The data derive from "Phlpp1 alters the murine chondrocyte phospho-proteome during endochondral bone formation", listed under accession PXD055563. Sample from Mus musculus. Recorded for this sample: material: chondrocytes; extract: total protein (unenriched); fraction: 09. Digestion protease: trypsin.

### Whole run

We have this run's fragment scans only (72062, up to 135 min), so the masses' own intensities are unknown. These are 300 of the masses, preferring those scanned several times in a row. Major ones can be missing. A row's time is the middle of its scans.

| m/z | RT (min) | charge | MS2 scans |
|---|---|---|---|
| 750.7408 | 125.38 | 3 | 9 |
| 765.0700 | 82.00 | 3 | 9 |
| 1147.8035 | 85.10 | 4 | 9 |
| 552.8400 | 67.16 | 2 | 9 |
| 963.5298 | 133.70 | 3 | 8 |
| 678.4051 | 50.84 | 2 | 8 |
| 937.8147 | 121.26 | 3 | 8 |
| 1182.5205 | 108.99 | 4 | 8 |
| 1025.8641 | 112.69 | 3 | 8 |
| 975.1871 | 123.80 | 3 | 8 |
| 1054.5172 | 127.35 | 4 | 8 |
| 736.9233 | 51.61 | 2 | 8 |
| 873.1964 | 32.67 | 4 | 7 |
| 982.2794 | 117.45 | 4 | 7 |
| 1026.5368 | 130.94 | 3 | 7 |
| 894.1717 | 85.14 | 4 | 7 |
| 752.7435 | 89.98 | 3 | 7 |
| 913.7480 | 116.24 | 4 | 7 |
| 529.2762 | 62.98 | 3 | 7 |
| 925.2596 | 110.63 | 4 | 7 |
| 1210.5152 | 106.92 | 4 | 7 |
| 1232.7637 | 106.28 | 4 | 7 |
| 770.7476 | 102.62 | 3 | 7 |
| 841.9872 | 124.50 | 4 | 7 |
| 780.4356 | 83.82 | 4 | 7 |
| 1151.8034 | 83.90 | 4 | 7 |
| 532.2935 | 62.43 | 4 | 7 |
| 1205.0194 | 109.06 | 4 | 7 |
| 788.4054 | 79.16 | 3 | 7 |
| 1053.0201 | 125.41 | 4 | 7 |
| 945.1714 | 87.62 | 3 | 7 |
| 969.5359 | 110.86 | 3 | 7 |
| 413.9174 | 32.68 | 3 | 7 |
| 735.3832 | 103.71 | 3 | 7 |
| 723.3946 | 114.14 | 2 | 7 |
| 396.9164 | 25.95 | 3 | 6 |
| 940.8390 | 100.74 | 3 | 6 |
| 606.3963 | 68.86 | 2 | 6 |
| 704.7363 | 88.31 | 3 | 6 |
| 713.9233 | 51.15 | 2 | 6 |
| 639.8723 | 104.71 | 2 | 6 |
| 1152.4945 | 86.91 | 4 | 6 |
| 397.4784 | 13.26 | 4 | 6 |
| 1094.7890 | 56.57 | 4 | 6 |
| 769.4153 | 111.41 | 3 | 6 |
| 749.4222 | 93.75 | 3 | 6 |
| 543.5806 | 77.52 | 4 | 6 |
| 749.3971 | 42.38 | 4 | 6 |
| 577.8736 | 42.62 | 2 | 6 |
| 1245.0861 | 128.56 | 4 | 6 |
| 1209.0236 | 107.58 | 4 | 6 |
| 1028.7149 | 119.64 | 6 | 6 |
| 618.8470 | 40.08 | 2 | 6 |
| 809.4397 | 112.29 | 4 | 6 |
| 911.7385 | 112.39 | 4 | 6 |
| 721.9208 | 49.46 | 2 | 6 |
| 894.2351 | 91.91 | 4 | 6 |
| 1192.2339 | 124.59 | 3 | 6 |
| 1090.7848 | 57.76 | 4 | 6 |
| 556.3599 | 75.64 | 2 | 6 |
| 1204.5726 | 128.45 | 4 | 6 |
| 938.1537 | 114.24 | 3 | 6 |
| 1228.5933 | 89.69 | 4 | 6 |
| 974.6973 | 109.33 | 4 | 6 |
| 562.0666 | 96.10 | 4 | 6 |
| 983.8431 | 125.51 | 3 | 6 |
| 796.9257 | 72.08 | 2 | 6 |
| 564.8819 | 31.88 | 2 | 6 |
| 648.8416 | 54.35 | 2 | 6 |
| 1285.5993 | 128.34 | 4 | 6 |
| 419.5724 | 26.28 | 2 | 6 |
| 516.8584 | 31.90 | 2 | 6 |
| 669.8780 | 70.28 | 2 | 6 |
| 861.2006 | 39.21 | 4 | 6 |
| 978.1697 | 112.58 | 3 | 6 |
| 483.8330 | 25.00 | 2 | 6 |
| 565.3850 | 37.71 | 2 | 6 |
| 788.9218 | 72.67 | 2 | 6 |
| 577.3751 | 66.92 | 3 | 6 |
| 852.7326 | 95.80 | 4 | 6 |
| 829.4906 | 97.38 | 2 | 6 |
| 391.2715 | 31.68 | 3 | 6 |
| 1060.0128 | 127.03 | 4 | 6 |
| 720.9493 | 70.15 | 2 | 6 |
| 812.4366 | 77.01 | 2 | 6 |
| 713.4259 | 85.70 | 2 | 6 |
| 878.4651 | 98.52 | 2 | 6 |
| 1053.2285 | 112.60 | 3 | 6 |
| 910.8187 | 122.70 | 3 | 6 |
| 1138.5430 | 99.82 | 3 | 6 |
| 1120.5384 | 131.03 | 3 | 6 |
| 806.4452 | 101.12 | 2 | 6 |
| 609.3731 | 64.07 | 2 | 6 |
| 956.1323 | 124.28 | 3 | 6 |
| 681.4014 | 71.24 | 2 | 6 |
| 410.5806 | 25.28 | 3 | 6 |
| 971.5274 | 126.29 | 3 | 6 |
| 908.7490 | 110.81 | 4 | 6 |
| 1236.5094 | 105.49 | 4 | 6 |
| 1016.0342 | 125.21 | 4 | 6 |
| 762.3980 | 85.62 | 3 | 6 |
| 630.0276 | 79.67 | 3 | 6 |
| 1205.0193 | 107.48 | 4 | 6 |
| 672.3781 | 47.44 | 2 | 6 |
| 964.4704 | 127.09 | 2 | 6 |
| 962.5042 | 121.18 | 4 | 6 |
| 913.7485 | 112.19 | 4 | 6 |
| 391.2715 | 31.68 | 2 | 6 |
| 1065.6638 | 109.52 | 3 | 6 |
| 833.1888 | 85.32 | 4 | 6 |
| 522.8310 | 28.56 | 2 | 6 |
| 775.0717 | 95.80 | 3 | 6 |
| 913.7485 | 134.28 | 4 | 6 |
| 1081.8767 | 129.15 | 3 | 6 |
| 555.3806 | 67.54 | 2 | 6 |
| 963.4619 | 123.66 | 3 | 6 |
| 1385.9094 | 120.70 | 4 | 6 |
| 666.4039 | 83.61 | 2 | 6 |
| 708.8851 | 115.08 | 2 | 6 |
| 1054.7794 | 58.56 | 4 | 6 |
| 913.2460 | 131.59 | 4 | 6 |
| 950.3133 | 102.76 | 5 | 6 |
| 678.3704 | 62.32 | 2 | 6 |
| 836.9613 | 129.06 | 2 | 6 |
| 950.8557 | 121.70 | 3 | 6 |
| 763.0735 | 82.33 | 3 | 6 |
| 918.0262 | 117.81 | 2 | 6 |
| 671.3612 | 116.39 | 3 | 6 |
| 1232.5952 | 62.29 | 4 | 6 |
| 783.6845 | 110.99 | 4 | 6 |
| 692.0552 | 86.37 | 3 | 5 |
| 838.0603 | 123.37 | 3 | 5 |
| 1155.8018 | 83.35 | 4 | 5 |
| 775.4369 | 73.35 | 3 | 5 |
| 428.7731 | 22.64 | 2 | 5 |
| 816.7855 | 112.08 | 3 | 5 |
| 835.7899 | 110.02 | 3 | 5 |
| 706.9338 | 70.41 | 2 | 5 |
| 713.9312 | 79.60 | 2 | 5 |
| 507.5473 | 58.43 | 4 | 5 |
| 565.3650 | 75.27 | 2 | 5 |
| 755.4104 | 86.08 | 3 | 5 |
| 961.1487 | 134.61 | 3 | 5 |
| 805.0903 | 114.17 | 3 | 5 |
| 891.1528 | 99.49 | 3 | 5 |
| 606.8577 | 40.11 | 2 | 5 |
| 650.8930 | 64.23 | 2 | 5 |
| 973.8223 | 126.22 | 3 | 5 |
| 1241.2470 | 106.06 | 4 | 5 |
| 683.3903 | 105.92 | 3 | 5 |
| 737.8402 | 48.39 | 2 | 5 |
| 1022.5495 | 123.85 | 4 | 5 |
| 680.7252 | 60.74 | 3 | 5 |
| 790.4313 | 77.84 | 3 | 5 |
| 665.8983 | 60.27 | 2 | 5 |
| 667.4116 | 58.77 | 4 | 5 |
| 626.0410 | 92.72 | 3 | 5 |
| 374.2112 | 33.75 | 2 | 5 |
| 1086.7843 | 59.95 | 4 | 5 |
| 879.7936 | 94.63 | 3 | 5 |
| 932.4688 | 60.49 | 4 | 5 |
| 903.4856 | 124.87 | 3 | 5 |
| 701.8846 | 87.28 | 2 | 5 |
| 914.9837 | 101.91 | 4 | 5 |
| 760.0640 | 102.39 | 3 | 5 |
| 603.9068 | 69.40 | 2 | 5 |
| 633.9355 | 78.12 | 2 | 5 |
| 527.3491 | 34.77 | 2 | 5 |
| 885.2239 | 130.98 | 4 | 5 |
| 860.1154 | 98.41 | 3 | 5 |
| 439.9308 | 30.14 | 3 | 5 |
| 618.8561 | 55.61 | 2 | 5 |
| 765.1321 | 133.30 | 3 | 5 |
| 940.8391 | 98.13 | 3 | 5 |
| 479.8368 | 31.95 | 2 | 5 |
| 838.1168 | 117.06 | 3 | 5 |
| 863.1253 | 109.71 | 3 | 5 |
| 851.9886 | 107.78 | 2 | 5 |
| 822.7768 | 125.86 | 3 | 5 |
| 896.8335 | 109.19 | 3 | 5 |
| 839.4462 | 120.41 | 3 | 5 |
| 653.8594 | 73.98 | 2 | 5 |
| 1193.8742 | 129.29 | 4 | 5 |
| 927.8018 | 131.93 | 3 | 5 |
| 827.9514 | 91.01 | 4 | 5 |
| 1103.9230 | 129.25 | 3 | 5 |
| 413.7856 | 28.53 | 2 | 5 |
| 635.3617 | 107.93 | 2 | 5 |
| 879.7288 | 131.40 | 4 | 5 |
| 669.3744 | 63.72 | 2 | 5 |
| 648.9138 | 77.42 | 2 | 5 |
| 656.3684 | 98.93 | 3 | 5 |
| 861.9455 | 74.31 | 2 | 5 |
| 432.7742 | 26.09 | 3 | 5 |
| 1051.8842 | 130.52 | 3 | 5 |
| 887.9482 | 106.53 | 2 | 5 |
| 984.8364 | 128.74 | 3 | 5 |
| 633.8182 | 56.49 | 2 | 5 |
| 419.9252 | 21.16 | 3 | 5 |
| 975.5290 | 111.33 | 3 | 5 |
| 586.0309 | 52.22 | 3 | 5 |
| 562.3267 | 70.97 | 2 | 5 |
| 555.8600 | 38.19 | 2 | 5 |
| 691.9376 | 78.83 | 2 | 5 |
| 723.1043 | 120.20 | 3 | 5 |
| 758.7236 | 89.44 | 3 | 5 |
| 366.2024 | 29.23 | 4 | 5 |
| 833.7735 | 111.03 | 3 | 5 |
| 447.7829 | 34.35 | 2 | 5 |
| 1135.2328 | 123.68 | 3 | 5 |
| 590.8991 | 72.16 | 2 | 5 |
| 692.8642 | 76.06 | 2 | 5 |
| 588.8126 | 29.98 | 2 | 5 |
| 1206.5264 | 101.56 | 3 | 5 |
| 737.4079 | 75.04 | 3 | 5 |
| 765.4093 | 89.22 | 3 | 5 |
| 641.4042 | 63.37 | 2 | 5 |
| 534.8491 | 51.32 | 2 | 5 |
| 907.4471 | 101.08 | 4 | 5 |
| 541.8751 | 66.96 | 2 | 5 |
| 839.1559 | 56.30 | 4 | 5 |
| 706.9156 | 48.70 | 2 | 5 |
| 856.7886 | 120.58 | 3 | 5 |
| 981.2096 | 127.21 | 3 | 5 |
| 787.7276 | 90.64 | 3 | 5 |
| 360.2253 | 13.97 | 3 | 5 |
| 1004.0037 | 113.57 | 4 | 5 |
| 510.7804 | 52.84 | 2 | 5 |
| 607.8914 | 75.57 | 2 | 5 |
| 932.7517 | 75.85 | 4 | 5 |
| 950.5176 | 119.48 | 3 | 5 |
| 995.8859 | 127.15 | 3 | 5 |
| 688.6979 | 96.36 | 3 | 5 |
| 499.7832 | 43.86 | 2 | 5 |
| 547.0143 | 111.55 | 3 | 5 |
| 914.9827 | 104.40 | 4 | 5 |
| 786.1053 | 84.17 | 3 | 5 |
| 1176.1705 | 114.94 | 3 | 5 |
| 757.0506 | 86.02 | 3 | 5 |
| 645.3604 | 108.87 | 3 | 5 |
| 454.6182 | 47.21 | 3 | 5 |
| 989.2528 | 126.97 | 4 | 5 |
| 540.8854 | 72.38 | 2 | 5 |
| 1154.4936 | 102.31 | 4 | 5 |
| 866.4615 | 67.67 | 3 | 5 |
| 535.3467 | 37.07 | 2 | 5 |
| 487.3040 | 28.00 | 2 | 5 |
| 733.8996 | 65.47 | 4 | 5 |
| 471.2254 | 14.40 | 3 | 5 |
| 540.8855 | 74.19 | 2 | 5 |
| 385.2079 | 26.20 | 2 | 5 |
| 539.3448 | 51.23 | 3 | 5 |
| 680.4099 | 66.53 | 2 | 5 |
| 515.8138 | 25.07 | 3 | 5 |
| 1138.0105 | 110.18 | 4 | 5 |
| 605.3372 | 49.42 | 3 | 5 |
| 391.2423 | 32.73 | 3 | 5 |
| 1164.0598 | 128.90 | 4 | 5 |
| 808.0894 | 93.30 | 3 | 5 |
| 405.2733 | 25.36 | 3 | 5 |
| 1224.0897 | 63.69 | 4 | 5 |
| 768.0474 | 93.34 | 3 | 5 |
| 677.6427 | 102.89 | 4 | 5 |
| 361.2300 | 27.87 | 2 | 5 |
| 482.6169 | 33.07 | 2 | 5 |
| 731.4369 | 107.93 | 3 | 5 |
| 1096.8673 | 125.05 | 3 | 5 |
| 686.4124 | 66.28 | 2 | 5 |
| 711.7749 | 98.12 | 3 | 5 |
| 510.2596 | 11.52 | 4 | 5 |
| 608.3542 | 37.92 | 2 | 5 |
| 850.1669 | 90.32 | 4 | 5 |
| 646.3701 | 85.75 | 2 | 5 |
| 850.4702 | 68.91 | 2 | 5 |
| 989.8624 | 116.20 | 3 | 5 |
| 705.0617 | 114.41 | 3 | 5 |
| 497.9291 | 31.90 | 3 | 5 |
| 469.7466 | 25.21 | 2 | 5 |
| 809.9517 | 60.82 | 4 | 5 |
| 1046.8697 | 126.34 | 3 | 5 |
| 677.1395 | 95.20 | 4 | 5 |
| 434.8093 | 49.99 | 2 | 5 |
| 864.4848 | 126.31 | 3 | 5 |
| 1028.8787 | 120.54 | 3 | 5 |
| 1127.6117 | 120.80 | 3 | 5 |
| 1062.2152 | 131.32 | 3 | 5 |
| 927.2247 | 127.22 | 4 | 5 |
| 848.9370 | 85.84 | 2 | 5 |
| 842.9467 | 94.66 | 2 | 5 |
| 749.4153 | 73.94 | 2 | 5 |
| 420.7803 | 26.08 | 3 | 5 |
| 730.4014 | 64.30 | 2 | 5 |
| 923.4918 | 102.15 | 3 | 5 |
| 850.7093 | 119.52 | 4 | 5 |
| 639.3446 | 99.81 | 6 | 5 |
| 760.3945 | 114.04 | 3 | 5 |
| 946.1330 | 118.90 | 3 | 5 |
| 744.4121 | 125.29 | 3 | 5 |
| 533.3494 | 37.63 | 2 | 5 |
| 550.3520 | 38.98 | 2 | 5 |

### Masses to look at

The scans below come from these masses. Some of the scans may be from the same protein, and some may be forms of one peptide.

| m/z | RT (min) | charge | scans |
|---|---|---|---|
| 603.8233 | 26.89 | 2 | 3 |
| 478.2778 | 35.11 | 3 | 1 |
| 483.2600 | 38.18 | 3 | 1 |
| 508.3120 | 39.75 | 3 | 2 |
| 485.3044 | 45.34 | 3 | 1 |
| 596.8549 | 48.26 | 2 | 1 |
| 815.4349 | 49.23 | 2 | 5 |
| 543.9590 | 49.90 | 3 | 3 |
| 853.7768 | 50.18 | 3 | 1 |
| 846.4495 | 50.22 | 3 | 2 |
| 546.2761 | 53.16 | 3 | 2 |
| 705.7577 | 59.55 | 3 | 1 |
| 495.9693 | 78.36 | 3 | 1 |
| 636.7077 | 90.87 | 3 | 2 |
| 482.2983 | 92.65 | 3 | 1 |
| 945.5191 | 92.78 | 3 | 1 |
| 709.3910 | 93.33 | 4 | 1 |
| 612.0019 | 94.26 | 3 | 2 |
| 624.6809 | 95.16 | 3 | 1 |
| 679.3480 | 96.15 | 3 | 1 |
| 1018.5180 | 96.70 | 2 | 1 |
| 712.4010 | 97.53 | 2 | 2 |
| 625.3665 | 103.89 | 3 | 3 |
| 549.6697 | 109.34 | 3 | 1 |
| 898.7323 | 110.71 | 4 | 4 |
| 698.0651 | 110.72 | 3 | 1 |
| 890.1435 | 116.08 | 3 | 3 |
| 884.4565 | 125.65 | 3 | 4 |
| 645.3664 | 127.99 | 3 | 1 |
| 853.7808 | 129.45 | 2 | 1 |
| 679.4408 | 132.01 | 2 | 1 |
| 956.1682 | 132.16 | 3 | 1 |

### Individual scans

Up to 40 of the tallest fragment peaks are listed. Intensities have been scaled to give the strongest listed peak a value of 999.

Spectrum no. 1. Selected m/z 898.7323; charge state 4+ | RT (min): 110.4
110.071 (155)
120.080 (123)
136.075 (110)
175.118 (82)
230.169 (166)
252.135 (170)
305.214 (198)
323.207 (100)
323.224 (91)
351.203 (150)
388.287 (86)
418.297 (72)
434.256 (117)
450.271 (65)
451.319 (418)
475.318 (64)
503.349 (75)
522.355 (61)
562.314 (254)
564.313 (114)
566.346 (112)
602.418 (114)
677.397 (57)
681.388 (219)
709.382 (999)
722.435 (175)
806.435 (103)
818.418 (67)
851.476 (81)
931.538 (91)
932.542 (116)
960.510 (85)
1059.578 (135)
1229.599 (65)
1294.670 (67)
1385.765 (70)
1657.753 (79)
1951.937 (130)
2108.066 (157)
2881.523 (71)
Candidate: no reliable match

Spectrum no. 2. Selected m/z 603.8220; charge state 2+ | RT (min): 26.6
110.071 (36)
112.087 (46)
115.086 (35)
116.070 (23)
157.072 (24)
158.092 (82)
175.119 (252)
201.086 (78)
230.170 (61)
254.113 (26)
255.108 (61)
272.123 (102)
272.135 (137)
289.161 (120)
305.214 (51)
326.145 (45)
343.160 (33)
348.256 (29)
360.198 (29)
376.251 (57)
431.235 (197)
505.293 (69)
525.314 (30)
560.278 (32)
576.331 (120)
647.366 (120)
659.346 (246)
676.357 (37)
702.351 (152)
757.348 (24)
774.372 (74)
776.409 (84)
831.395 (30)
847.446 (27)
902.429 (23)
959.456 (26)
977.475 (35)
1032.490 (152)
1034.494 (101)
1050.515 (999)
Candidate: [+304.2071]-AEAAEAANR - almost certain
Source protein: Guanylate-binding protein 1 (Gbp1, Q01514) (or a close relative)
Assignments: 112.09 [R-17 immonium], 158.09 [y1-17], 175.12 [y1], 201.09 [int EA], 254.11 [int EAA-18], 272.12 [int EAA], 272.14 [y2-17], 289.16 [y2], 305.21 [whole tag], 343.16 [int AAEA], 348.26 [a1], 360.20 [y3], 376.25 [b1], 431.24 [y4], 505.29 [b2], 560.28 [y5], 576.33 [b3], 647.37 [b4], 702.35 [y7], 776.41 [b5], 831.40 [y8], 847.45 [b6]

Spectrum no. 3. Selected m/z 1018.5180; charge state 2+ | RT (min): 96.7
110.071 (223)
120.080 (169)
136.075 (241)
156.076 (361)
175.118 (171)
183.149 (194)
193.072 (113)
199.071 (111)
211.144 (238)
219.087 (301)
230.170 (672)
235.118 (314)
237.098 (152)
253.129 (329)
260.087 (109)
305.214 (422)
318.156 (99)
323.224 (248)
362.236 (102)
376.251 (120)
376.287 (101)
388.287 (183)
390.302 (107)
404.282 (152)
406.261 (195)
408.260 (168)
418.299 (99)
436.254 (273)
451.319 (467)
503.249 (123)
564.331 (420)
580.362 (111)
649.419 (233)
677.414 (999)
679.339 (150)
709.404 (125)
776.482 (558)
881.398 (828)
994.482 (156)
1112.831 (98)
Candidate: [+304.2071]-MNESDIWFEEK[+304.2071] - almost certain
Source protein: Sorting nexin-1 (Snx1, Q9WV80)
Assignments: 120.08 [F immonium], 305.21 [whole tag], 408.26 [a1], 436.25 [b1], 451.32 [y1], 580.36 [y2], 679.34 [b3], 709.40 [y3], 881.40 [b5], 994.48 [b6]

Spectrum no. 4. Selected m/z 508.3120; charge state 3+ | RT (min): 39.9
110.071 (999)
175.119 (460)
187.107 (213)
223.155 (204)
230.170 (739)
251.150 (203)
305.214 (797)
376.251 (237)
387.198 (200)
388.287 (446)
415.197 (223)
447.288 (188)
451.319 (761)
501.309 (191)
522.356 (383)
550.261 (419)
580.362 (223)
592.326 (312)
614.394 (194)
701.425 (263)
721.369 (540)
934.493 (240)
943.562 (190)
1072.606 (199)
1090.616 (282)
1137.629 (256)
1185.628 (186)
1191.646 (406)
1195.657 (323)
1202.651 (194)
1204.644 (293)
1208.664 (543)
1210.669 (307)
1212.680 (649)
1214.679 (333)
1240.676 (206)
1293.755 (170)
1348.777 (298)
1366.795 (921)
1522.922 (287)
Candidate: [+304.2071]-RGLSPQEK[+304.2071] - highly likely
Source protein: Tensin-3 (Tns3, Q5SSZ5)
Assignments: 305.21 [whole tag], 451.32 [y1], 501.31 [b2-17], 580.36 [y2], 614.39 [b3-17], 701.43 [b4-17], 943.56 [b6], 1072.61 [b7], 1522.92 [precursor]

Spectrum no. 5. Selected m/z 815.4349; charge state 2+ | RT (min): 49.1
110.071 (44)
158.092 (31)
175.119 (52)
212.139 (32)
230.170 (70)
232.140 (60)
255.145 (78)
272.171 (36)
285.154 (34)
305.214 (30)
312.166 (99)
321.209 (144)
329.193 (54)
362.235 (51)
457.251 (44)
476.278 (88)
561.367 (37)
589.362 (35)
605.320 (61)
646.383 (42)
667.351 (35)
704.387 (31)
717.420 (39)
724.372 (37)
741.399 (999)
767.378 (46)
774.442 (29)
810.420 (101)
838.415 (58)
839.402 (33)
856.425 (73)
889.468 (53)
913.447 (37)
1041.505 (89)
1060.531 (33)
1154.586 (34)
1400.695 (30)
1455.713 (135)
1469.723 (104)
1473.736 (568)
Candidate: [+304.2071]-GGGLGQGVQGDAGPR - highly likely
Source protein: WW domain-containing protein (Yap1, Q3U046)
Assignments: 158.09 [y1-17], 175.12 [y1], 255.15 [y2-17], 272.17 [y2], 285.15 [int QGV], 305.21 [whole tag], 312.17 [y3-17], 329.19 [y3], 362.24 [b1], 476.28 [b3], 561.37 [a4], 589.36 [b4], 646.38 [b5], 774.44 [b6], 838.42 [y9-18], 839.40 [y9-17], 856.43 [y9], 1041.51 [y11], 1154.59 [y12]

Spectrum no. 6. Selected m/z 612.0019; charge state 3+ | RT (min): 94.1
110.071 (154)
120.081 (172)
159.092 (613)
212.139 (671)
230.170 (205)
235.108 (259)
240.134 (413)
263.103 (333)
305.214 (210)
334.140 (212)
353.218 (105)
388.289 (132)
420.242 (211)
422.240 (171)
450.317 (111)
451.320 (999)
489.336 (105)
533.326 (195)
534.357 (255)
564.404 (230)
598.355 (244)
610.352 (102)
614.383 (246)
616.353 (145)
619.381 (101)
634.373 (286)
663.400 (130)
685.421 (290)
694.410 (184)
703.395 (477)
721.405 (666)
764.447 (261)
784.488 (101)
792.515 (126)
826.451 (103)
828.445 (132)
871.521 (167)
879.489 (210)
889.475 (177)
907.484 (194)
Candidate: [+304.2071]-DLTSWVTEM[+15.9949]K[+304.2071] - almost certain
Source protein: Spectrin alpha chain, non-erythrocytic 1 (Sptan1, P16546)
Assignments: 159.09 [W immonium], 305.21 [whole tag], 420.24 [b1], 451.32 [y1], 533.33 [b2], 534.36 [y2-64], 598.36 [y2], 634.37 [b3], 663.40 [y3-64], 703.40 [b4-18], 721.41 [b4], 764.45 [y4-64], 828.45 [y4], 879.49 [a5], 889.48 [b5-18], 907.48 [b5]

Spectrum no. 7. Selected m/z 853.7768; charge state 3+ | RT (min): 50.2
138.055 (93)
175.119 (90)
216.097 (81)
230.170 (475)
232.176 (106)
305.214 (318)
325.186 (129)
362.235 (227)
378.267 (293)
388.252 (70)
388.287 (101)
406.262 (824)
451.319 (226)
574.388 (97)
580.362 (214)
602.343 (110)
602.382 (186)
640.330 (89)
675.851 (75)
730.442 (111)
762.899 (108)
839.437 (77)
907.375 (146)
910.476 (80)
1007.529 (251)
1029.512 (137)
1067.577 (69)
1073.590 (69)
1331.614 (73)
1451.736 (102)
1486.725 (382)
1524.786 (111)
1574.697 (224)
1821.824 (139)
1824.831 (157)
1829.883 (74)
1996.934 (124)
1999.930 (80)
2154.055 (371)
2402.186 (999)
Candidate: no confident match

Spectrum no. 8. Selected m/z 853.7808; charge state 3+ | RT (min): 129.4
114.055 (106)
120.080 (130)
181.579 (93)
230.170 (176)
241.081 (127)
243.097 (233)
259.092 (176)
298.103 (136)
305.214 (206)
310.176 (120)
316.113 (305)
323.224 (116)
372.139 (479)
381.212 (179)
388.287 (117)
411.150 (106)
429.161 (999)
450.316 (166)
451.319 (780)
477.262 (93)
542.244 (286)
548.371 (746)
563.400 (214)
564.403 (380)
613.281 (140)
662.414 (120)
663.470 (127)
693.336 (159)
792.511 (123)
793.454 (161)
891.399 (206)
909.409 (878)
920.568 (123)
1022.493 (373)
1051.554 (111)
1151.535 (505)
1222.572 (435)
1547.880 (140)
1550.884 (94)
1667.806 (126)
Candidate: [+304.2071]-GDSETDLEALFNAVMNPK[+304.2071] - almost certain
Source protein: WW domain-containing protein (Yap1, Q3U046)
Assignments: 120.08 [F immonium], 305.21 [whole tag], 451.32 [y1], 477.26 [b2], 548.37 [y2], 662.41 [y3], 693.34 [b4], 793.45 [y4], 891.40 [b6-18], 909.41 [b6], 1022.49 [b7], 1151.54 [b8], 1222.57 [b9], 1667.81 [b13]

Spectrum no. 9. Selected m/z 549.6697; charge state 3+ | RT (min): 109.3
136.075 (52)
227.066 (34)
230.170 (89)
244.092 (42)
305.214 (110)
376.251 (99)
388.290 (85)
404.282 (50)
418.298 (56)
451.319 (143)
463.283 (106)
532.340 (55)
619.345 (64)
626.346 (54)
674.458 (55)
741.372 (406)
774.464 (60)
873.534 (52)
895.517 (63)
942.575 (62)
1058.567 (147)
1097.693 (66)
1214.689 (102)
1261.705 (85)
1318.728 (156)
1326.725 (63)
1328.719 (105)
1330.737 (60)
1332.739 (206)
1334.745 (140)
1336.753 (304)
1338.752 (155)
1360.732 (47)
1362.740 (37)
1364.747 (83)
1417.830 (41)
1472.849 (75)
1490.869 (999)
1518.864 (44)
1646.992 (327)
Candidate: [+304.2071]-LNILDTLSK[+304.2071] with a sodium ion in place of a proton (+21.982 Da) (unlocalised) - about even
Source protein: 26S proteasome non-ATPase regulatory subunit 2 (Psmd2, Q8VDM4), if the peptide is right
Assignments: 305.21 [whole tag], 418.30 [b1], 451.32 [y1], 532.34 [b2], 895.52 [b5], 1646.99 [precursor]

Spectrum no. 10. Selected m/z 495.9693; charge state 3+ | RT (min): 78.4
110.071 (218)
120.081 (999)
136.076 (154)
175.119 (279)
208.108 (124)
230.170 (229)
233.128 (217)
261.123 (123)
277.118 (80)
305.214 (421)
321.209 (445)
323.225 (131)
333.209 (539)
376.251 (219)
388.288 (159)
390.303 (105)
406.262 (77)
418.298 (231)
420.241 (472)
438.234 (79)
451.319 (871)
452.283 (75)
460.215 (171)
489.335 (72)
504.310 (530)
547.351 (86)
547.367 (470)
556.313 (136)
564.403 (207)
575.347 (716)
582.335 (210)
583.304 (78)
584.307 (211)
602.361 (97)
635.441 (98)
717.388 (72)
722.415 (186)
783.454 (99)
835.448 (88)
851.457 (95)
Candidate: [+304.2071]-AQAFEAIK[+304.2071] - almost certain
Source protein: Large ribosomal subunit protein mL63 (Mrpl57, Q9CQF8)
Assignments: 120.08 [F immonium], 277.12 [int FE], 305.21 [whole tag], 376.25 [b1], 451.32 [y1], 504.31 [b2], 547.35 [a3], 564.40 [y2], 575.35 [b3], 635.44 [y3], 722.42 [b4], 851.46 [b5]

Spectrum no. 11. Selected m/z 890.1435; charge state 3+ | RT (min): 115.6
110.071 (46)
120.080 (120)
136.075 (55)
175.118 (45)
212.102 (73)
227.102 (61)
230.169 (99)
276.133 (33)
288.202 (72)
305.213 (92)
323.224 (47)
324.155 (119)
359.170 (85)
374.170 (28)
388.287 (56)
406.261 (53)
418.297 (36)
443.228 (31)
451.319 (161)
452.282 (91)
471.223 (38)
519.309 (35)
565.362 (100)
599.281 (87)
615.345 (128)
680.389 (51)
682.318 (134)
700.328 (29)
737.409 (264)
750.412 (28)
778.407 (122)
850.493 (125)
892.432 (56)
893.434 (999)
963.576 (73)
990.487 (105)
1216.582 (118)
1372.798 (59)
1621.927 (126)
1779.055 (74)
Candidate: [+304.2071]-FYYDPPEFQTIIIGDNK[+304.2071] - almost certain
Source protein: Histone PARylation factor 1 (Hpf1, Q8CFE2)
Assignments: 120.08 [F immonium], 136.08 [Y immonium], 227.10 [int PE], 276.13 [int FQ], 305.21 [whole tag], 324.16 [int PPE], 374.17 [int PEF], 451.32 [y1], 452.28 [b1], 471.22 [int PPEF], 565.36 [y2], 599.28 [int PPEFQ], 615.35 [b2], 680.39 [y3], 700.33 [int PPEFQT], 737.41 [y4], 750.41 [a3], 778.41 [b3], 850.49 [y5], 893.43 [b4], 963.58 [y6], 990.49 [b5], 1216.58 [b7]

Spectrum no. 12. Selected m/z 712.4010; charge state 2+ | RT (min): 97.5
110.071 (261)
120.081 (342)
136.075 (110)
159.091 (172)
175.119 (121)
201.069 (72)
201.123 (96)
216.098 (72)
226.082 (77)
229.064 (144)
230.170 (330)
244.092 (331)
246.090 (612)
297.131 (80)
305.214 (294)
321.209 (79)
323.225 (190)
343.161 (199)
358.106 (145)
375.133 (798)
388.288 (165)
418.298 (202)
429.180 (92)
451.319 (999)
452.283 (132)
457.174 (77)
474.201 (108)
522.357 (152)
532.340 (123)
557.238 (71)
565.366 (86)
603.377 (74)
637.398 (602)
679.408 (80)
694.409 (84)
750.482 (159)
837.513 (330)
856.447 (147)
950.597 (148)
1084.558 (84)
Candidate: MNEVISLWK[+304.2071] - almost certain
Source protein: Spectrin alpha chain, non-erythrocytic 1 (Sptan1, P16546)
Assignments: 159.09 [W immonium], 201.12 [int IS], 216.10 [int NE-28], 226.08 [int NE-18], 229.06 [b2-17], 244.09 [int NE], 246.09 [b2], 305.21 [whole tag], 343.16 [int NEV], 358.11 [b3-17], 375.13 [b3], 451.32 [y1], 457.17 [b4-17], 474.20 [b4], 637.40 [y2], 750.48 [y3], 837.51 [y4], 950.60 [y5]

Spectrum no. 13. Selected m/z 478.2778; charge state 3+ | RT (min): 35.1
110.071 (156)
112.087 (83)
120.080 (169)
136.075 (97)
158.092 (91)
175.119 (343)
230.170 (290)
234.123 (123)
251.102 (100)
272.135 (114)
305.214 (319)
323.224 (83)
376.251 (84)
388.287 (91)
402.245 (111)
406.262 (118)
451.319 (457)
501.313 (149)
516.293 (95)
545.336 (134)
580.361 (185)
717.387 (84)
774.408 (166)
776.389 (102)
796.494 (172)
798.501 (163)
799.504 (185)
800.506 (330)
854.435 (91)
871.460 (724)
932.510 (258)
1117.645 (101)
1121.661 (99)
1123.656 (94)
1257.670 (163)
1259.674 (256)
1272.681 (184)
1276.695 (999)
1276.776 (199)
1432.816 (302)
Candidate: [+304.2071]-TRPGSEVLNR - almost certain
Source protein: Hexosyltransferase (mKIAA1402, Q80TE1)
Assignments: 112.09 [R-17 immonium], 158.09 [y1-17], 175.12 [y1], 272.14 [y2-17], 305.21 [whole tag], 402.25 [y3], 406.26 [b1], 501.31 [y4], 516.29 [b7^2], 545.34 [b2-17], 717.39 [y6], 774.41 [y7], 854.44 [y8-17], 871.46 [y8], 932.51 [b6], 1432.82 [precursor]

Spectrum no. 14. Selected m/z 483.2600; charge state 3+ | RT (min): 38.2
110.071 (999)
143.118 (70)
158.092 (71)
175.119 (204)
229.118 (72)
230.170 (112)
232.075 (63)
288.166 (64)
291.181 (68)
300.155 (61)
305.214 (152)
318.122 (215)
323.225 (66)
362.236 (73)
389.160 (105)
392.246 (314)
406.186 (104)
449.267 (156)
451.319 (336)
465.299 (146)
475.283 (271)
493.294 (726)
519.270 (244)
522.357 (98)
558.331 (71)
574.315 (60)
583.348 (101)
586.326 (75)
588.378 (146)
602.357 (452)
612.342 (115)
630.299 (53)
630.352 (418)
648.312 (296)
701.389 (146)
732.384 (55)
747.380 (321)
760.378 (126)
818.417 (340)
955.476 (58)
Candidate: [+304.2071]-STHAVELAC[+57.0215]R - almost certain
Source protein: Ataxin-10 (Atxn10, P28658)
Assignments: 110.07 [H immonium], 158.09 [y1-17], 175.12 [y1], 229.12 [int VE], 232.08 [int AC[+57.0215]], 300.16 [int AVE], 305.21 [whole tag], 318.12 [y2-17], 389.16 [y3-17], 392.25 [b1], 406.19 [y3], 465.30 [a2], 475.28 [b2-18], 493.29 [b2], 519.27 [y4], 602.36 [a3], 612.34 [b3-18], 630.30 [y5-18], 630.35 [b3], 648.31 [y5], 701.39 [b4], 747.38 [y6], 818.42 [y7], 955.48 [y8]

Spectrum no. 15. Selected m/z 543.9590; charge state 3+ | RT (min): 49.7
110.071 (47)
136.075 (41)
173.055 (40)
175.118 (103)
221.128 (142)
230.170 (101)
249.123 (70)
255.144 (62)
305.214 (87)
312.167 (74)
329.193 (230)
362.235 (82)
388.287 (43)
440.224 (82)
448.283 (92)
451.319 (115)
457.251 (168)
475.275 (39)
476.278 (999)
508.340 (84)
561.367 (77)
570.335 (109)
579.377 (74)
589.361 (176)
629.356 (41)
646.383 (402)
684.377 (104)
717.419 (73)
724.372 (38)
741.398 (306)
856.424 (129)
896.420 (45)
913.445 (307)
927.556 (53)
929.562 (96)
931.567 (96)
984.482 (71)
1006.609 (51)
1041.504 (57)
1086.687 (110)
Same neutral mass as scan 5, at another charge. The peaks in common include scan 5's b1, b3, b4, b5, y1, y3, y9 and y11.
Candidate: [+304.2071]-GGGLGQGVQGDAGPR - more likely than not; or [+304.2071]-GGGLGQGVQDGAGPR - less likely
Two adjacent residues could be the other way round.
Source protein: WW domain-containing protein (Yap1, Q3U046), if the peptide is right
Assignments for the leading candidate: 173.06 [int GD], 175.12 [y1], 255.14 [y2-17], 305.21 [whole tag], 312.17 [y3-17], 329.19 [y3], 362.24 [b1], 448.28 [a3], 476.28 [b3], 561.37 [a4], 589.36 [b4], 646.38 [b5], 856.42 [y9], 984.48 [y10], 1041.50 [y11]

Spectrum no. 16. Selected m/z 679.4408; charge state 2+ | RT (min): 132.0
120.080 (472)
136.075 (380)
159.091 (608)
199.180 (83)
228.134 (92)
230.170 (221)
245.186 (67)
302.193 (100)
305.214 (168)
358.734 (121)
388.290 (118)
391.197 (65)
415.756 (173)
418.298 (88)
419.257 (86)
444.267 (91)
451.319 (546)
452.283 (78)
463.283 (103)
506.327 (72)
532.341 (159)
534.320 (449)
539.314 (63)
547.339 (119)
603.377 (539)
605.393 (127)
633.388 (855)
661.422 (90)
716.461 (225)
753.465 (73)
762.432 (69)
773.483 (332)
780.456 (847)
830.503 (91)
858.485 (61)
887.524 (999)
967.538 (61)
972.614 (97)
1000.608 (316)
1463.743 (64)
Candidate: [+304.2071]-NLALGGGLLLL - almost certain
Source protein: Surfeit locus protein 4 (Surf4, Q64310)
Assignments: 228.13 [int LGG], 245.19 [y2], 305.21 [whole tag], 419.26 [b1], 532.34 [b2], 603.38 [b3], 716.46 [b4], 773.48 [b5], 830.50 [b6], 887.52 [b7], 972.61 [a8], 1000.61 [b8]

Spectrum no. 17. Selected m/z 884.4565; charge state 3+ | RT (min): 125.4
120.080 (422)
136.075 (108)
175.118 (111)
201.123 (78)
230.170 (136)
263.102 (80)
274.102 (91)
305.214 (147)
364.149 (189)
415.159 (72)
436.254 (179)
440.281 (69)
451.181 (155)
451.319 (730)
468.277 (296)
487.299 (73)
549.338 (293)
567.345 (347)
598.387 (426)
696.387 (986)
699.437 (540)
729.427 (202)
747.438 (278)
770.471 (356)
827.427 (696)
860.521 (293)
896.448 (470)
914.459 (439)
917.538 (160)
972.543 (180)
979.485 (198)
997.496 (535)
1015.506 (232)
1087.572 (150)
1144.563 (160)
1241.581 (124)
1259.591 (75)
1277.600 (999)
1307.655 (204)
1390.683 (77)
Candidate: [+304.2071]-YVEMSTFDIASDAFATFK[+304.2071] - almost certain
Source protein: Calcium-binding protein 39 (Cab39, Q06138)
Assignments: 120.08 [F immonium], 136.08 [Y immonium], 263.10 [int FD], 274.10 [int ASD], 305.21 [whole tag], 364.15 [int TFD], 440.28 [a1], 451.18 [int STFD], 451.32 [y1], 468.28 [b1], 549.34 [b2-18], 567.35 [b2], 598.39 [y2], 696.39 [b3], 699.44 [y3], 770.47 [y4], 827.43 [b4], 896.45 [b5-18], 914.46 [b5], 917.54 [y5], 997.50 [b6-18], 1015.51 [b6], 1144.56 [b7-18], 1259.59 [b8-18], 1277.60 [b8], 1390.68 [b9]
Likely also present: [+304.2071]-MLPTIIADNAGYDSADLVAQLR, 3+, precursor 884.47. Ions: 175.12 [y1], 487.30 [y4], 747.44 [b4], 860.52 [b5], 972.54 [y9], 1087.57 [y10], 1307.66 [y12]

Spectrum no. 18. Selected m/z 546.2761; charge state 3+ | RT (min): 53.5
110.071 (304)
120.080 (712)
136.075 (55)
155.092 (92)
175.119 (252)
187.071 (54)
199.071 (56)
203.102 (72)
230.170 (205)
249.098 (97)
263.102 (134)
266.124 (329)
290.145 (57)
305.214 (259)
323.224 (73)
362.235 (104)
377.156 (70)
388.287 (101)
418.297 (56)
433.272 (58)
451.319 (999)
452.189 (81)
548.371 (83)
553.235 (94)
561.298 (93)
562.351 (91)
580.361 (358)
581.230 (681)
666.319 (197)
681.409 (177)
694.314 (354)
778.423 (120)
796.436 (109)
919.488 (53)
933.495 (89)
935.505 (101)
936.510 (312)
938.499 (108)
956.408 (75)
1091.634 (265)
Candidate: no reliable match

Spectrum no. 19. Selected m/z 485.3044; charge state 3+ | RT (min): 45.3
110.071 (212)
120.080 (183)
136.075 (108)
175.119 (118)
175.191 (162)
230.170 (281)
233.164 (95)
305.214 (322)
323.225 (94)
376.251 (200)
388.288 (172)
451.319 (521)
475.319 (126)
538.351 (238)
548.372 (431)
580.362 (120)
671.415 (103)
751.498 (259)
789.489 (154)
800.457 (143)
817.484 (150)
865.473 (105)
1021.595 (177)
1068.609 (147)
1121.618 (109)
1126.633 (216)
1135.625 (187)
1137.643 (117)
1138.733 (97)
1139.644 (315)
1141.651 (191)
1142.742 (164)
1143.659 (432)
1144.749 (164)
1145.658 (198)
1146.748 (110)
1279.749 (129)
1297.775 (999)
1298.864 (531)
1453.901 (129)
Candidate: [+304.2071]-RLNEVSK[+304.2071] - highly likely
Source protein: Syndetin (Vps50, Q8CI71)
Assignments: 305.21 [whole tag], 451.32 [y1], 538.35 [y2], 671.42 [b3-17], 789.49 [a4], 800.46 [b4-17], 817.48 [b4], 1453.90 [precursor]

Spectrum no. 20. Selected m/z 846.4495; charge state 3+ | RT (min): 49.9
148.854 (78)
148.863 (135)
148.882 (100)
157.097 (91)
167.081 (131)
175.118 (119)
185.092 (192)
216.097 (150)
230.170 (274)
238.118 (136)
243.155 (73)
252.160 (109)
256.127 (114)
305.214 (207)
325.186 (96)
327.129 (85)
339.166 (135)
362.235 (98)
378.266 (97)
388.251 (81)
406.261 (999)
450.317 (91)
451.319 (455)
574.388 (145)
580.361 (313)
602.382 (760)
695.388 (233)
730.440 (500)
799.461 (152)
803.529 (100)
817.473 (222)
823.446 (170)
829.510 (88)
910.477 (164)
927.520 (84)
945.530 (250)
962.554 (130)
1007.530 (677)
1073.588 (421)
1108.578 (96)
Candidate: [+304.2071]-TPVQSQQPSATTPSGADEK[+304.2071] - almost certain
Source protein: 26S proteasome non-ATPase regulatory subunit 2 (Psmd2, Q8VDM4)
Assignments: 157.10 [int PS-28], 167.08 [int PS-18], 185.09 [int PS], 216.10 [int QS], 238.12 [int PSA-18], 256.13 [int PSA], 305.21 [whole tag], 325.19 [int PVQ], 378.27 [a1], 406.26 [b1], 451.32 [y1], 574.39 [a3], 580.36 [y2], 602.38 [b3], 695.39 [y3], 730.44 [b4], 799.46 [b5-18], 817.47 [b5], 823.45 [y5], 910.48 [y6], 927.52 [b6-18], 945.53 [b6], 1007.53 [y7], 1073.59 [b7], 1108.58 [y8]

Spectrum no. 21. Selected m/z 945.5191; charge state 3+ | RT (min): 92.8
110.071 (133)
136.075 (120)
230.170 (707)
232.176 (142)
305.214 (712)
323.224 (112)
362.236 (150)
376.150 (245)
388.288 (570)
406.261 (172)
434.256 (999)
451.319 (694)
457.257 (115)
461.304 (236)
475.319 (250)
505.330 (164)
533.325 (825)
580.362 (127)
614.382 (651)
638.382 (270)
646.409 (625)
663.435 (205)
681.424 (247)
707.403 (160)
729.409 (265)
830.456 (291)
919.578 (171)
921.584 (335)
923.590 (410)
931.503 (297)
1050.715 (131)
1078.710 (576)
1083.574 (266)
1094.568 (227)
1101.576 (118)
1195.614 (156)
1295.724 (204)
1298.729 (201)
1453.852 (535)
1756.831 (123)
Candidate: [+304.2071]-EVIK[+304.2071]PYDWTYTTDYK[+304.2071] - almost certain
Source protein: TIP41-like protein (Tiprl, Q8BH58)
Assignments: 136.08 [Y immonium], 305.21 [whole tag], 376.15 [int PYD], 406.26 [a1], 434.26 [b1], 451.32 [y1], 505.33 [a2], 533.33 [b2], 614.38 [y2], 646.41 [b3], 729.41 [y3], 830.46 [y4], 931.50 [y5], 1050.72 [a4], 1078.71 [b4], 1094.57 [y6], 1195.61 [y7], 1453.85 [b7], 1756.83 [y11]

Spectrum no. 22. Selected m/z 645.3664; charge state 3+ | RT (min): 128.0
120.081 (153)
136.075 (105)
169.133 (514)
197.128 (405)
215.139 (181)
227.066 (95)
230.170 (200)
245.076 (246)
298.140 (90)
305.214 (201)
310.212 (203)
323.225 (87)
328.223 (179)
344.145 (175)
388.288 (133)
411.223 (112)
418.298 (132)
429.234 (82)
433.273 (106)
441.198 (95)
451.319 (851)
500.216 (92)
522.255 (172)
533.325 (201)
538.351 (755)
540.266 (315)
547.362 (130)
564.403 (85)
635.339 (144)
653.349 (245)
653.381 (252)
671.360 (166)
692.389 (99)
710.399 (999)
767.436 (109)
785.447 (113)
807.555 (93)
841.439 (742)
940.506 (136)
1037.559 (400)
Candidate: EDVLTLLLPVMGDSK[+304.2071] - almost certain
Source protein: 26S proteasome non-ATPase regulatory subunit 2 (Psmd2, Q8VDM4)
Assignments: 169.13 [int PV-28], 197.13 [int PV], 215.14 [int LT], 227.07 [b2-18], 245.08 [b2], 305.21 [whole tag], 310.21 [int LPV], 328.22 [int LTL], 344.15 [b3], 429.23 [int DVLT], 451.32 [y1], 500.22 [int PVMGD], 538.35 [y2], 540.27 [b5-18], 653.35 [b6-18], 653.38 [y3], 671.36 [b6], 692.39 [y4-18], 710.40 [y4], 841.44 [y5], 940.51 [y6], 1037.56 [y7]

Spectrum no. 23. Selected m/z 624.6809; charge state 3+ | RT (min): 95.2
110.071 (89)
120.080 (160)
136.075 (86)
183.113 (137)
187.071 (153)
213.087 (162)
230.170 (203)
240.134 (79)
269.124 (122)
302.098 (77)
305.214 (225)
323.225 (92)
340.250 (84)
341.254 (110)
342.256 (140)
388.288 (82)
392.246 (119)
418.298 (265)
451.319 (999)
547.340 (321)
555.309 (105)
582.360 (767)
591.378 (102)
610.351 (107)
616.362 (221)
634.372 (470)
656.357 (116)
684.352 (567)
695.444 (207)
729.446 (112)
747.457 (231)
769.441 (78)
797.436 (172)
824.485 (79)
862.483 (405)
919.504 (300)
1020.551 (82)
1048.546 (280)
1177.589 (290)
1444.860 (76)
Candidate: [+304.2071]-LESLDGEELMK[+304.2071] - almost certain
Source protein: Armadillo-like helical domain-containing protein 3 (Armh3, Q6PD19)
Assignments: 187.07 [int GE], 302.10 [int DGE], 305.21 [whole tag], 418.30 [b1], 451.32 [y1], 547.34 [b2], 582.36 [y2], 616.36 [b3-18], 634.37 [b3], 695.44 [y3], 729.45 [b4-18], 747.46 [b4], 824.49 [y4], 862.48 [b5], 919.50 [b6], 1020.55 [a7], 1048.55 [b7], 1177.59 [b8]

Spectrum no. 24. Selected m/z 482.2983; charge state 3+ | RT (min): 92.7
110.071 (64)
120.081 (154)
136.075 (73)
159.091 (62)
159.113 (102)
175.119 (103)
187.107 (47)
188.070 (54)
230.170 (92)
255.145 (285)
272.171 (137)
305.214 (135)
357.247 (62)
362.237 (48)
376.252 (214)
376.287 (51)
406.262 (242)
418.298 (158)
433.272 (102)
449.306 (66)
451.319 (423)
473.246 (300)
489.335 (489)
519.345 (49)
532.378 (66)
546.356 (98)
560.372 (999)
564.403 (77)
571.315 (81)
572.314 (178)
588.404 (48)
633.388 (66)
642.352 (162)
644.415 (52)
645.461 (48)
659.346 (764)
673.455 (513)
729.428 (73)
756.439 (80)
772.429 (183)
Candidate: [+304.2071]-ALALISVSNPR - almost certain
Source protein: 26S proteasome non-ATPase regulatory subunit 2 (Psmd2, Q8VDM4)
Assignments: 159.11 [int SV-28], 175.12 [y1], 187.11 [int SV], 255.15 [y2-17], 272.17 [y2], 305.21 [whole tag], 376.25 [b1], 473.25 [y4], 489.34 [b2], 532.38 [a3], 560.37 [b3], 572.31 [y5], 645.46 [a4], 659.35 [y6], 673.46 [b4], 772.43 [y7]

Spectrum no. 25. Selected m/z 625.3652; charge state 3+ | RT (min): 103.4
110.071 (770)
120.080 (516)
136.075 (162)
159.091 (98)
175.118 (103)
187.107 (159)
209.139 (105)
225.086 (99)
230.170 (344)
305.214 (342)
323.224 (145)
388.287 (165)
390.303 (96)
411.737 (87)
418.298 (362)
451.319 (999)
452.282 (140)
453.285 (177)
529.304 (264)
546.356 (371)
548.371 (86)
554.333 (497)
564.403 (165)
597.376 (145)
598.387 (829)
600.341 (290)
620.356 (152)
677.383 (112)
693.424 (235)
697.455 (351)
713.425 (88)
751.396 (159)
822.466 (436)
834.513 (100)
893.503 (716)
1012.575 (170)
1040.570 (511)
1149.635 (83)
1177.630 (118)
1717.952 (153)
Candidate: [+304.2071]-IQFEAFHVFK[+304.2071] - almost certain
Source protein: Calcium-binding protein 39 (Cab39, Q06138) (or a close relative)
Assignments: 110.07 [H immonium], 120.08 [F immonium], 305.21 [whole tag], 390.30 [a1], 418.30 [b1], 451.32 [y1], 546.36 [b2], 598.39 [y2], 693.42 [b3], 697.46 [y3], 822.47 [b4], 834.51 [y4], 893.50 [b5], 1012.58 [a6], 1040.57 [b6], 1149.64 [a7], 1177.63 [b7]

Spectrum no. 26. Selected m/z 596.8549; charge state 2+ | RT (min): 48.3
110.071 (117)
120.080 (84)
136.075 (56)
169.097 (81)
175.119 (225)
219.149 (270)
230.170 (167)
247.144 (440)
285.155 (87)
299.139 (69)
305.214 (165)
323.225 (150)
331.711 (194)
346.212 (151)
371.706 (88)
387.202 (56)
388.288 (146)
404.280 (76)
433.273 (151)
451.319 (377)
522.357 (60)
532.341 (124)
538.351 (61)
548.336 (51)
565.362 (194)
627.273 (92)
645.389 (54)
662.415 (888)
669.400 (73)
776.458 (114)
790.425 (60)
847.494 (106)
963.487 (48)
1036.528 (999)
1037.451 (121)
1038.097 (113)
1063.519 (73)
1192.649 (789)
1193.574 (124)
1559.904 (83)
Candidate: VFVANPNK[+304.2071] - almost certain
Source protein: Calcium-binding protein 39 (Cab39, Q06138)
Assignments: 120.08 [F immonium], 219.15 [a2], 247.14 [b2], 285.16 [int VAN], 305.21 [whole tag], 346.21 [b3], 451.32 [y1], 548.34 [y2-17], 565.36 [y2], 645.39 [y3-17], 662.42 [y3], 776.46 [y4], 847.49 [y5]

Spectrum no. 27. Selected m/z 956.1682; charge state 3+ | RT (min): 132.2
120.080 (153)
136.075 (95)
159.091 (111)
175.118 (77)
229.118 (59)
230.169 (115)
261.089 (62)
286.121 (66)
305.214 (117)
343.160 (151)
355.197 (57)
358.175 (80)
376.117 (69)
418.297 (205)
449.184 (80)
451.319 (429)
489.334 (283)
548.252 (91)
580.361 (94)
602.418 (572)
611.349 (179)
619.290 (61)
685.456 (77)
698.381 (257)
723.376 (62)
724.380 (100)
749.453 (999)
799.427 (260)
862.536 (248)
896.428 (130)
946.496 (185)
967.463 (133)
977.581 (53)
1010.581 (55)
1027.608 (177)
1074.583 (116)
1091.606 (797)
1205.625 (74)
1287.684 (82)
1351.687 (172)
Candidate: [+304.2071]-LALM[+15.9949]LNDMELVEDIFTSC[+57.0215]K[+304.2071] - almost certain
Source protein: 26S proteasome non-ATPase regulatory subunit 2 (Psmd2, Q8VDM4)
Assignments: 120.08 [F immonium], 229.12 [int VE], 261.09 [int ME], 305.21 [whole tag], 343.16 [int LND], 376.12 [int DME], 418.30 [b1], 451.32 [y1], 489.33 [b2], 602.42 [b3], 611.35 [y2], 685.46 [b4-64], 698.38 [y3], 749.45 [b4], 799.43 [y4], 862.54 [b5], 946.50 [y5], 1027.61 [b7-64], 1074.58 [b7-17], 1091.61 [b7], 1205.63 [b8-17], 1287.68 [b9-64], 1351.69 [b9]

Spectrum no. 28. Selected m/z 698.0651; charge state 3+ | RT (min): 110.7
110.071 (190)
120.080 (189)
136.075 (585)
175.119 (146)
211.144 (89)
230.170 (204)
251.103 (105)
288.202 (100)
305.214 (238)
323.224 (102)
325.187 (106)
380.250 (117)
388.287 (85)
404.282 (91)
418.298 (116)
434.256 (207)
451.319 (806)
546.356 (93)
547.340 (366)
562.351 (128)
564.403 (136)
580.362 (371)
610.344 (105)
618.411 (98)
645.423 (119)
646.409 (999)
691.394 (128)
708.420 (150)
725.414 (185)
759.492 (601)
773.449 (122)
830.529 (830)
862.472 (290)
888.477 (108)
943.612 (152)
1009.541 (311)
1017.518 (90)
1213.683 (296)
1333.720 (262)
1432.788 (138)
Candidate: [+304.2071]-ELVLALYDYQEK[+304.2071] - almost certain
Source protein: Spectrin alpha chain, non-erythrocytic 1 (Sptan1, P16546)
Assignments: 136.08 [Y immonium], 305.21 [whole tag], 434.26 [b1], 451.32 [y1], 547.34 [b2], 562.35 [y2-18], 580.36 [y2], 618.41 [a3], 646.41 [b3], 691.39 [y3-17], 708.42 [y3], 759.49 [b4], 830.53 [b5], 943.61 [b6]

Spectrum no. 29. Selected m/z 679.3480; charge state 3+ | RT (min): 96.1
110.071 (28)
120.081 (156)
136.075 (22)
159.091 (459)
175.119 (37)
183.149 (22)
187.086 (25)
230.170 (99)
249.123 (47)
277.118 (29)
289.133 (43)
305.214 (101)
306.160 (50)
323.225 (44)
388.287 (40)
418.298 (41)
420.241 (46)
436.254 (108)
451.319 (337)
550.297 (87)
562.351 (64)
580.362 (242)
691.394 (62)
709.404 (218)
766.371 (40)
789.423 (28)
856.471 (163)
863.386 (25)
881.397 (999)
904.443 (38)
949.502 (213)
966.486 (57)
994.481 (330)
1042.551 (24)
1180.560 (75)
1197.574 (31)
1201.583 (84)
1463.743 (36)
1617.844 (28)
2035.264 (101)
Same neutral mass as scan 3, at another charge. The peaks in common include scan 3's b1, b5, b6, y1, y2 and y3.
Candidate: [+304.2071]-MNESDIWFEEK[+304.2071] - almost certain
Source protein: Sorting nexin-1 (Snx1, Q9WV80)
Assignments: 120.08 [F immonium], 159.09 [W immonium], 249.12 [int FE-28], 277.12 [int FE], 305.21 [whole tag], 436.25 [b1], 451.32 [y1], 550.30 [b2], 562.35 [y2-18], 580.36 [y2], 691.39 [y3-18], 709.40 [y3], 766.37 [b4], 856.47 [y4], 863.39 [b5-18], 881.40 [b5], 966.49 [a6], 994.48 [b6], 1042.55 [y5], 1180.56 [b7]

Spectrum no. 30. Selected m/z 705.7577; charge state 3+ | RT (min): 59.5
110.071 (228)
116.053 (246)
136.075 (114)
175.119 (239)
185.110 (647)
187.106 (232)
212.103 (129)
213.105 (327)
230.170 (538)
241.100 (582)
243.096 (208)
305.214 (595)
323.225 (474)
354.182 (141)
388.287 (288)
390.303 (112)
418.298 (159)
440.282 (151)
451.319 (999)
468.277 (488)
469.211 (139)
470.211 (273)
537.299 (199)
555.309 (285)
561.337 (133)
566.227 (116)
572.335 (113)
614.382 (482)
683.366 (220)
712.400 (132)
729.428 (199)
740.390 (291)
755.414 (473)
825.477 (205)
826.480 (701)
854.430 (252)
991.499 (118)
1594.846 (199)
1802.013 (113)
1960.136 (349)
Candidate: no peptide assigned

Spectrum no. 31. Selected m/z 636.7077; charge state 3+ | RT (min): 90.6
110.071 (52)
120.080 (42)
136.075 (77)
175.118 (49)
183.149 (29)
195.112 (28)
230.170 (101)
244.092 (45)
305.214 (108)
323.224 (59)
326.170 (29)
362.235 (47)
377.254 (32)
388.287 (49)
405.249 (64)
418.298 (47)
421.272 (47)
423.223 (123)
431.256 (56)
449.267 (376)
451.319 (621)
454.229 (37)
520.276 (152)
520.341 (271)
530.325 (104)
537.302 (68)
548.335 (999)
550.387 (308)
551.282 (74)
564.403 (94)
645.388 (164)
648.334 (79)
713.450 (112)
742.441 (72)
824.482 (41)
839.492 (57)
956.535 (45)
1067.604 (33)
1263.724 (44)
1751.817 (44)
Candidate: [+304.2071]-GSVPPPLDQYVK[+304.2071] - almost certain
Source protein: Putative lipid scramblase CLPTM1 (Clptm1, Q8VBZ3)
Assignments: 136.08 [Y immonium], 195.11 [int PP], 244.09 [int DQ], 305.21 [whole tag], 326.17 [int PLD], 362.24 [b1], 405.25 [int PPPL], 421.27 [a2], 423.22 [int PPLD], 431.26 [b2-18], 449.27 [b2], 451.32 [y1], 454.23 [int PLDQ], 520.28 [int PPPLD], 520.34 [a3], 530.33 [b3-18], 548.34 [b3], 550.39 [y2], 551.28 [int PPLDQ], 645.39 [b4], 648.33 [int PPPLDQ], 713.45 [y3], 742.44 [b5], 824.48 [y4-17], 839.49 [b6], 956.54 [y5], 1067.60 [b8], 1263.72 [y8]

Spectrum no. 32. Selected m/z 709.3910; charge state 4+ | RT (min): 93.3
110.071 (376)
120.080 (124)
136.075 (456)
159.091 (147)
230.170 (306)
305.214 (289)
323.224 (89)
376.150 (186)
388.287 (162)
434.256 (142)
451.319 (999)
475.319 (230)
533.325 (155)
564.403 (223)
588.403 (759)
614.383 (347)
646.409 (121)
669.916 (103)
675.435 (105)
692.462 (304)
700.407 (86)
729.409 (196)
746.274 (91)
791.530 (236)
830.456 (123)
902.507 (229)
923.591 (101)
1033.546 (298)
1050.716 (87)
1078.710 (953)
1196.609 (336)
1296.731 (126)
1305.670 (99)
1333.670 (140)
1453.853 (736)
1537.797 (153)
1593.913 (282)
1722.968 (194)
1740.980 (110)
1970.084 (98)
The same neutral mass as scan 21, in a different charge state. Shared peaks include scan 21's b2, b3, b4, b7, y1, y2, y3 and y4.
Candidate: [+304.2071]-EVIK[+304.2071]PYDWTYTTDYK[+304.2071] - almost certain
Source protein: TIP41-like protein (Tiprl, Q8BH58)
Assignments: 136.08 [Y immonium], 159.09 [W immonium], 305.21 [whole tag], 376.15 [int PYD], 434.26 [b1], 451.32 [y1], 533.33 [b2], 614.38 [y2], 646.41 [b3], 669.92 [b6^2], 729.41 [y3], 830.46 [y4], 1050.72 [a4], 1078.71 [b4], 1453.85 [b7], 1722.97 [b9-18], 1740.98 [b9]
Likely also present: [+304.2071]-GLLPGC[+57.0215]MYHVQLK[+304.2071], 3+, precursor 708.74. Ions: 475.32 [b2], 564.40 [y2], 588.40 [b3], 692.46 [y3], 791.53 [y4], 902.51 [b6], 1033.55 [b7], 1196.61 [b8], 1333.67 [b9]

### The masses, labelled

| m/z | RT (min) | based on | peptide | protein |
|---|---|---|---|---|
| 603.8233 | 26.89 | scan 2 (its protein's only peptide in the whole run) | [+304.2071]-AEAAEAANR | Gbp1 (or a close relative) (rests on one peptide) |
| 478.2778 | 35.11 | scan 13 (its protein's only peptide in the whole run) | [+304.2071]-TRPGSEVLNR | Hexosyltransferase (Q80TE1) (rests on one peptide) |
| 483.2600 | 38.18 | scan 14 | [+304.2071]-STHAVELAC[+57.0215]R | Atxn10 |
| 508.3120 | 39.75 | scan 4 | [+304.2071]-RGLSPQEK[+304.2071] | Tns3 |
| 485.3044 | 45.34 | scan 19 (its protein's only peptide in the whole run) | [+304.2071]-RLNEVSK[+304.2071] | Vps50 (rests on one peptide) |
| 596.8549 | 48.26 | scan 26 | VFVANPNK[+304.2071] | Cab39 |
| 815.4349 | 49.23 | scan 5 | [+304.2071]-GGGLGQGVQGDAGPR | Yap1 |
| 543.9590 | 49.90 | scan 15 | [+304.2071]-GGGLGQGVQGDAGPR (uncertain) | Yap1, if the peptide is right |
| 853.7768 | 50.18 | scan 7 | unknown | - |
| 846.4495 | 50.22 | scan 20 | [+304.2071]-TPVQSQQPSATTPSGADEK[+304.2071] | Psmd2 |
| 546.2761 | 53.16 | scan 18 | unknown | - |
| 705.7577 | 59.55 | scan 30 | unknown | - |
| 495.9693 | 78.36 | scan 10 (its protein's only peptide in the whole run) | [+304.2071]-AQAFEAIK[+304.2071] | Mrpl57 (rests on one peptide) |
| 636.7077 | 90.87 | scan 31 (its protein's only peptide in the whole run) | [+304.2071]-GSVPPPLDQYVK[+304.2071] | Clptm1 (rests on one peptide) |
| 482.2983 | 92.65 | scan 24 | [+304.2071]-ALALISVSNPR | Psmd2 |
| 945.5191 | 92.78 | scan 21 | [+304.2071]-EVIK[+304.2071]PYDWTYTTDYK[+304.2071] | Tiprl |
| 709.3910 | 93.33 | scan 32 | [+304.2071]-EVIK[+304.2071]PYDWTYTTDYK[+304.2071] | Tiprl |
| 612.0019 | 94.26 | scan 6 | [+304.2071]-DLTSWVTEM[+15.9949]K[+304.2071] | Sptan1 |
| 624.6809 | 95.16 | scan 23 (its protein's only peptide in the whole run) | [+304.2071]-LESLDGEELMK[+304.2071] | Armh3 (rests on one peptide) |
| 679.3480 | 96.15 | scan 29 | [+304.2071]-MNESDIWFEEK[+304.2071] | Snx1 |
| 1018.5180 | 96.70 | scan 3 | [+304.2071]-MNESDIWFEEK[+304.2071] | Snx1 |
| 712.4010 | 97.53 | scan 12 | MNEVISLWK[+304.2071] | Sptan1 |
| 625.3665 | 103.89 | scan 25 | [+304.2071]-IQFEAFHVFK[+304.2071] | Cab39 (or a close relative) |
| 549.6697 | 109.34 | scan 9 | [+304.2071]-LNILDTLSK[+304.2071] plus a sodium ion in place of a proton (+21.982 Da), site not determined (only a guess) | Psmd2, if the peptide is right |
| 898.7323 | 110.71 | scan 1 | unknown | - |
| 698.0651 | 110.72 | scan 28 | [+304.2071]-ELVLALYDYQEK[+304.2071] | Sptan1 |
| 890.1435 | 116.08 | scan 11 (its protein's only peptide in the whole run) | [+304.2071]-FYYDPPEFQTIIIGDNK[+304.2071] | Hpf1 (rests on one peptide) |
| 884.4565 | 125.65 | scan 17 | [+304.2071]-YVEMSTFDIASDAFATFK[+304.2071] | Cab39 |
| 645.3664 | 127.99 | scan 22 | EDVLTLLLPVMGDSK[+304.2071] | Psmd2 |
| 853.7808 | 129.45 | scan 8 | [+304.2071]-GDSETDLEALFNAVMNPK[+304.2071] | Yap1 |
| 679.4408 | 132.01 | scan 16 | [+304.2071]-NLALGGGLLLL | Surf4 |
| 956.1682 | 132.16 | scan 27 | [+304.2071]-LALM[+15.9949]LNDMELVEDIFTSC[+57.0215]K[+304.2071] | Psmd2 |

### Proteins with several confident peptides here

- Scans 5 and 8: 2 peptides of WW domain-containing protein (Yap1, Q3U046). These scans cover residues 36-50 and 112-129 of its 244 residues. Scan 15 may belong here too.
- Scans 6, 12 and 28: 3 peptides of Spectrin alpha chain, non-erythrocytic 1 (Sptan1, P16546). These scans cover residues 372-381, 653-661 and 970-981 of its 2472 residues.
- Scans 17, 25 and 26: 3 peptides of Calcium-binding protein 39 (Cab39, Q06138). These scans cover residues 172-189 and 270-287 of its 341 residues. 1 of the peptides could also come from a close relative.
- Scans 20, 22, 24 and 27: 4 peptides of 26S proteasome non-ATPase regulatory subunit 2 (Psmd2, Q8VDM4). These scans cover residues 9-27, 268-286, 495-509 and 693-703 of its 908 residues. Scan 9 may belong here too.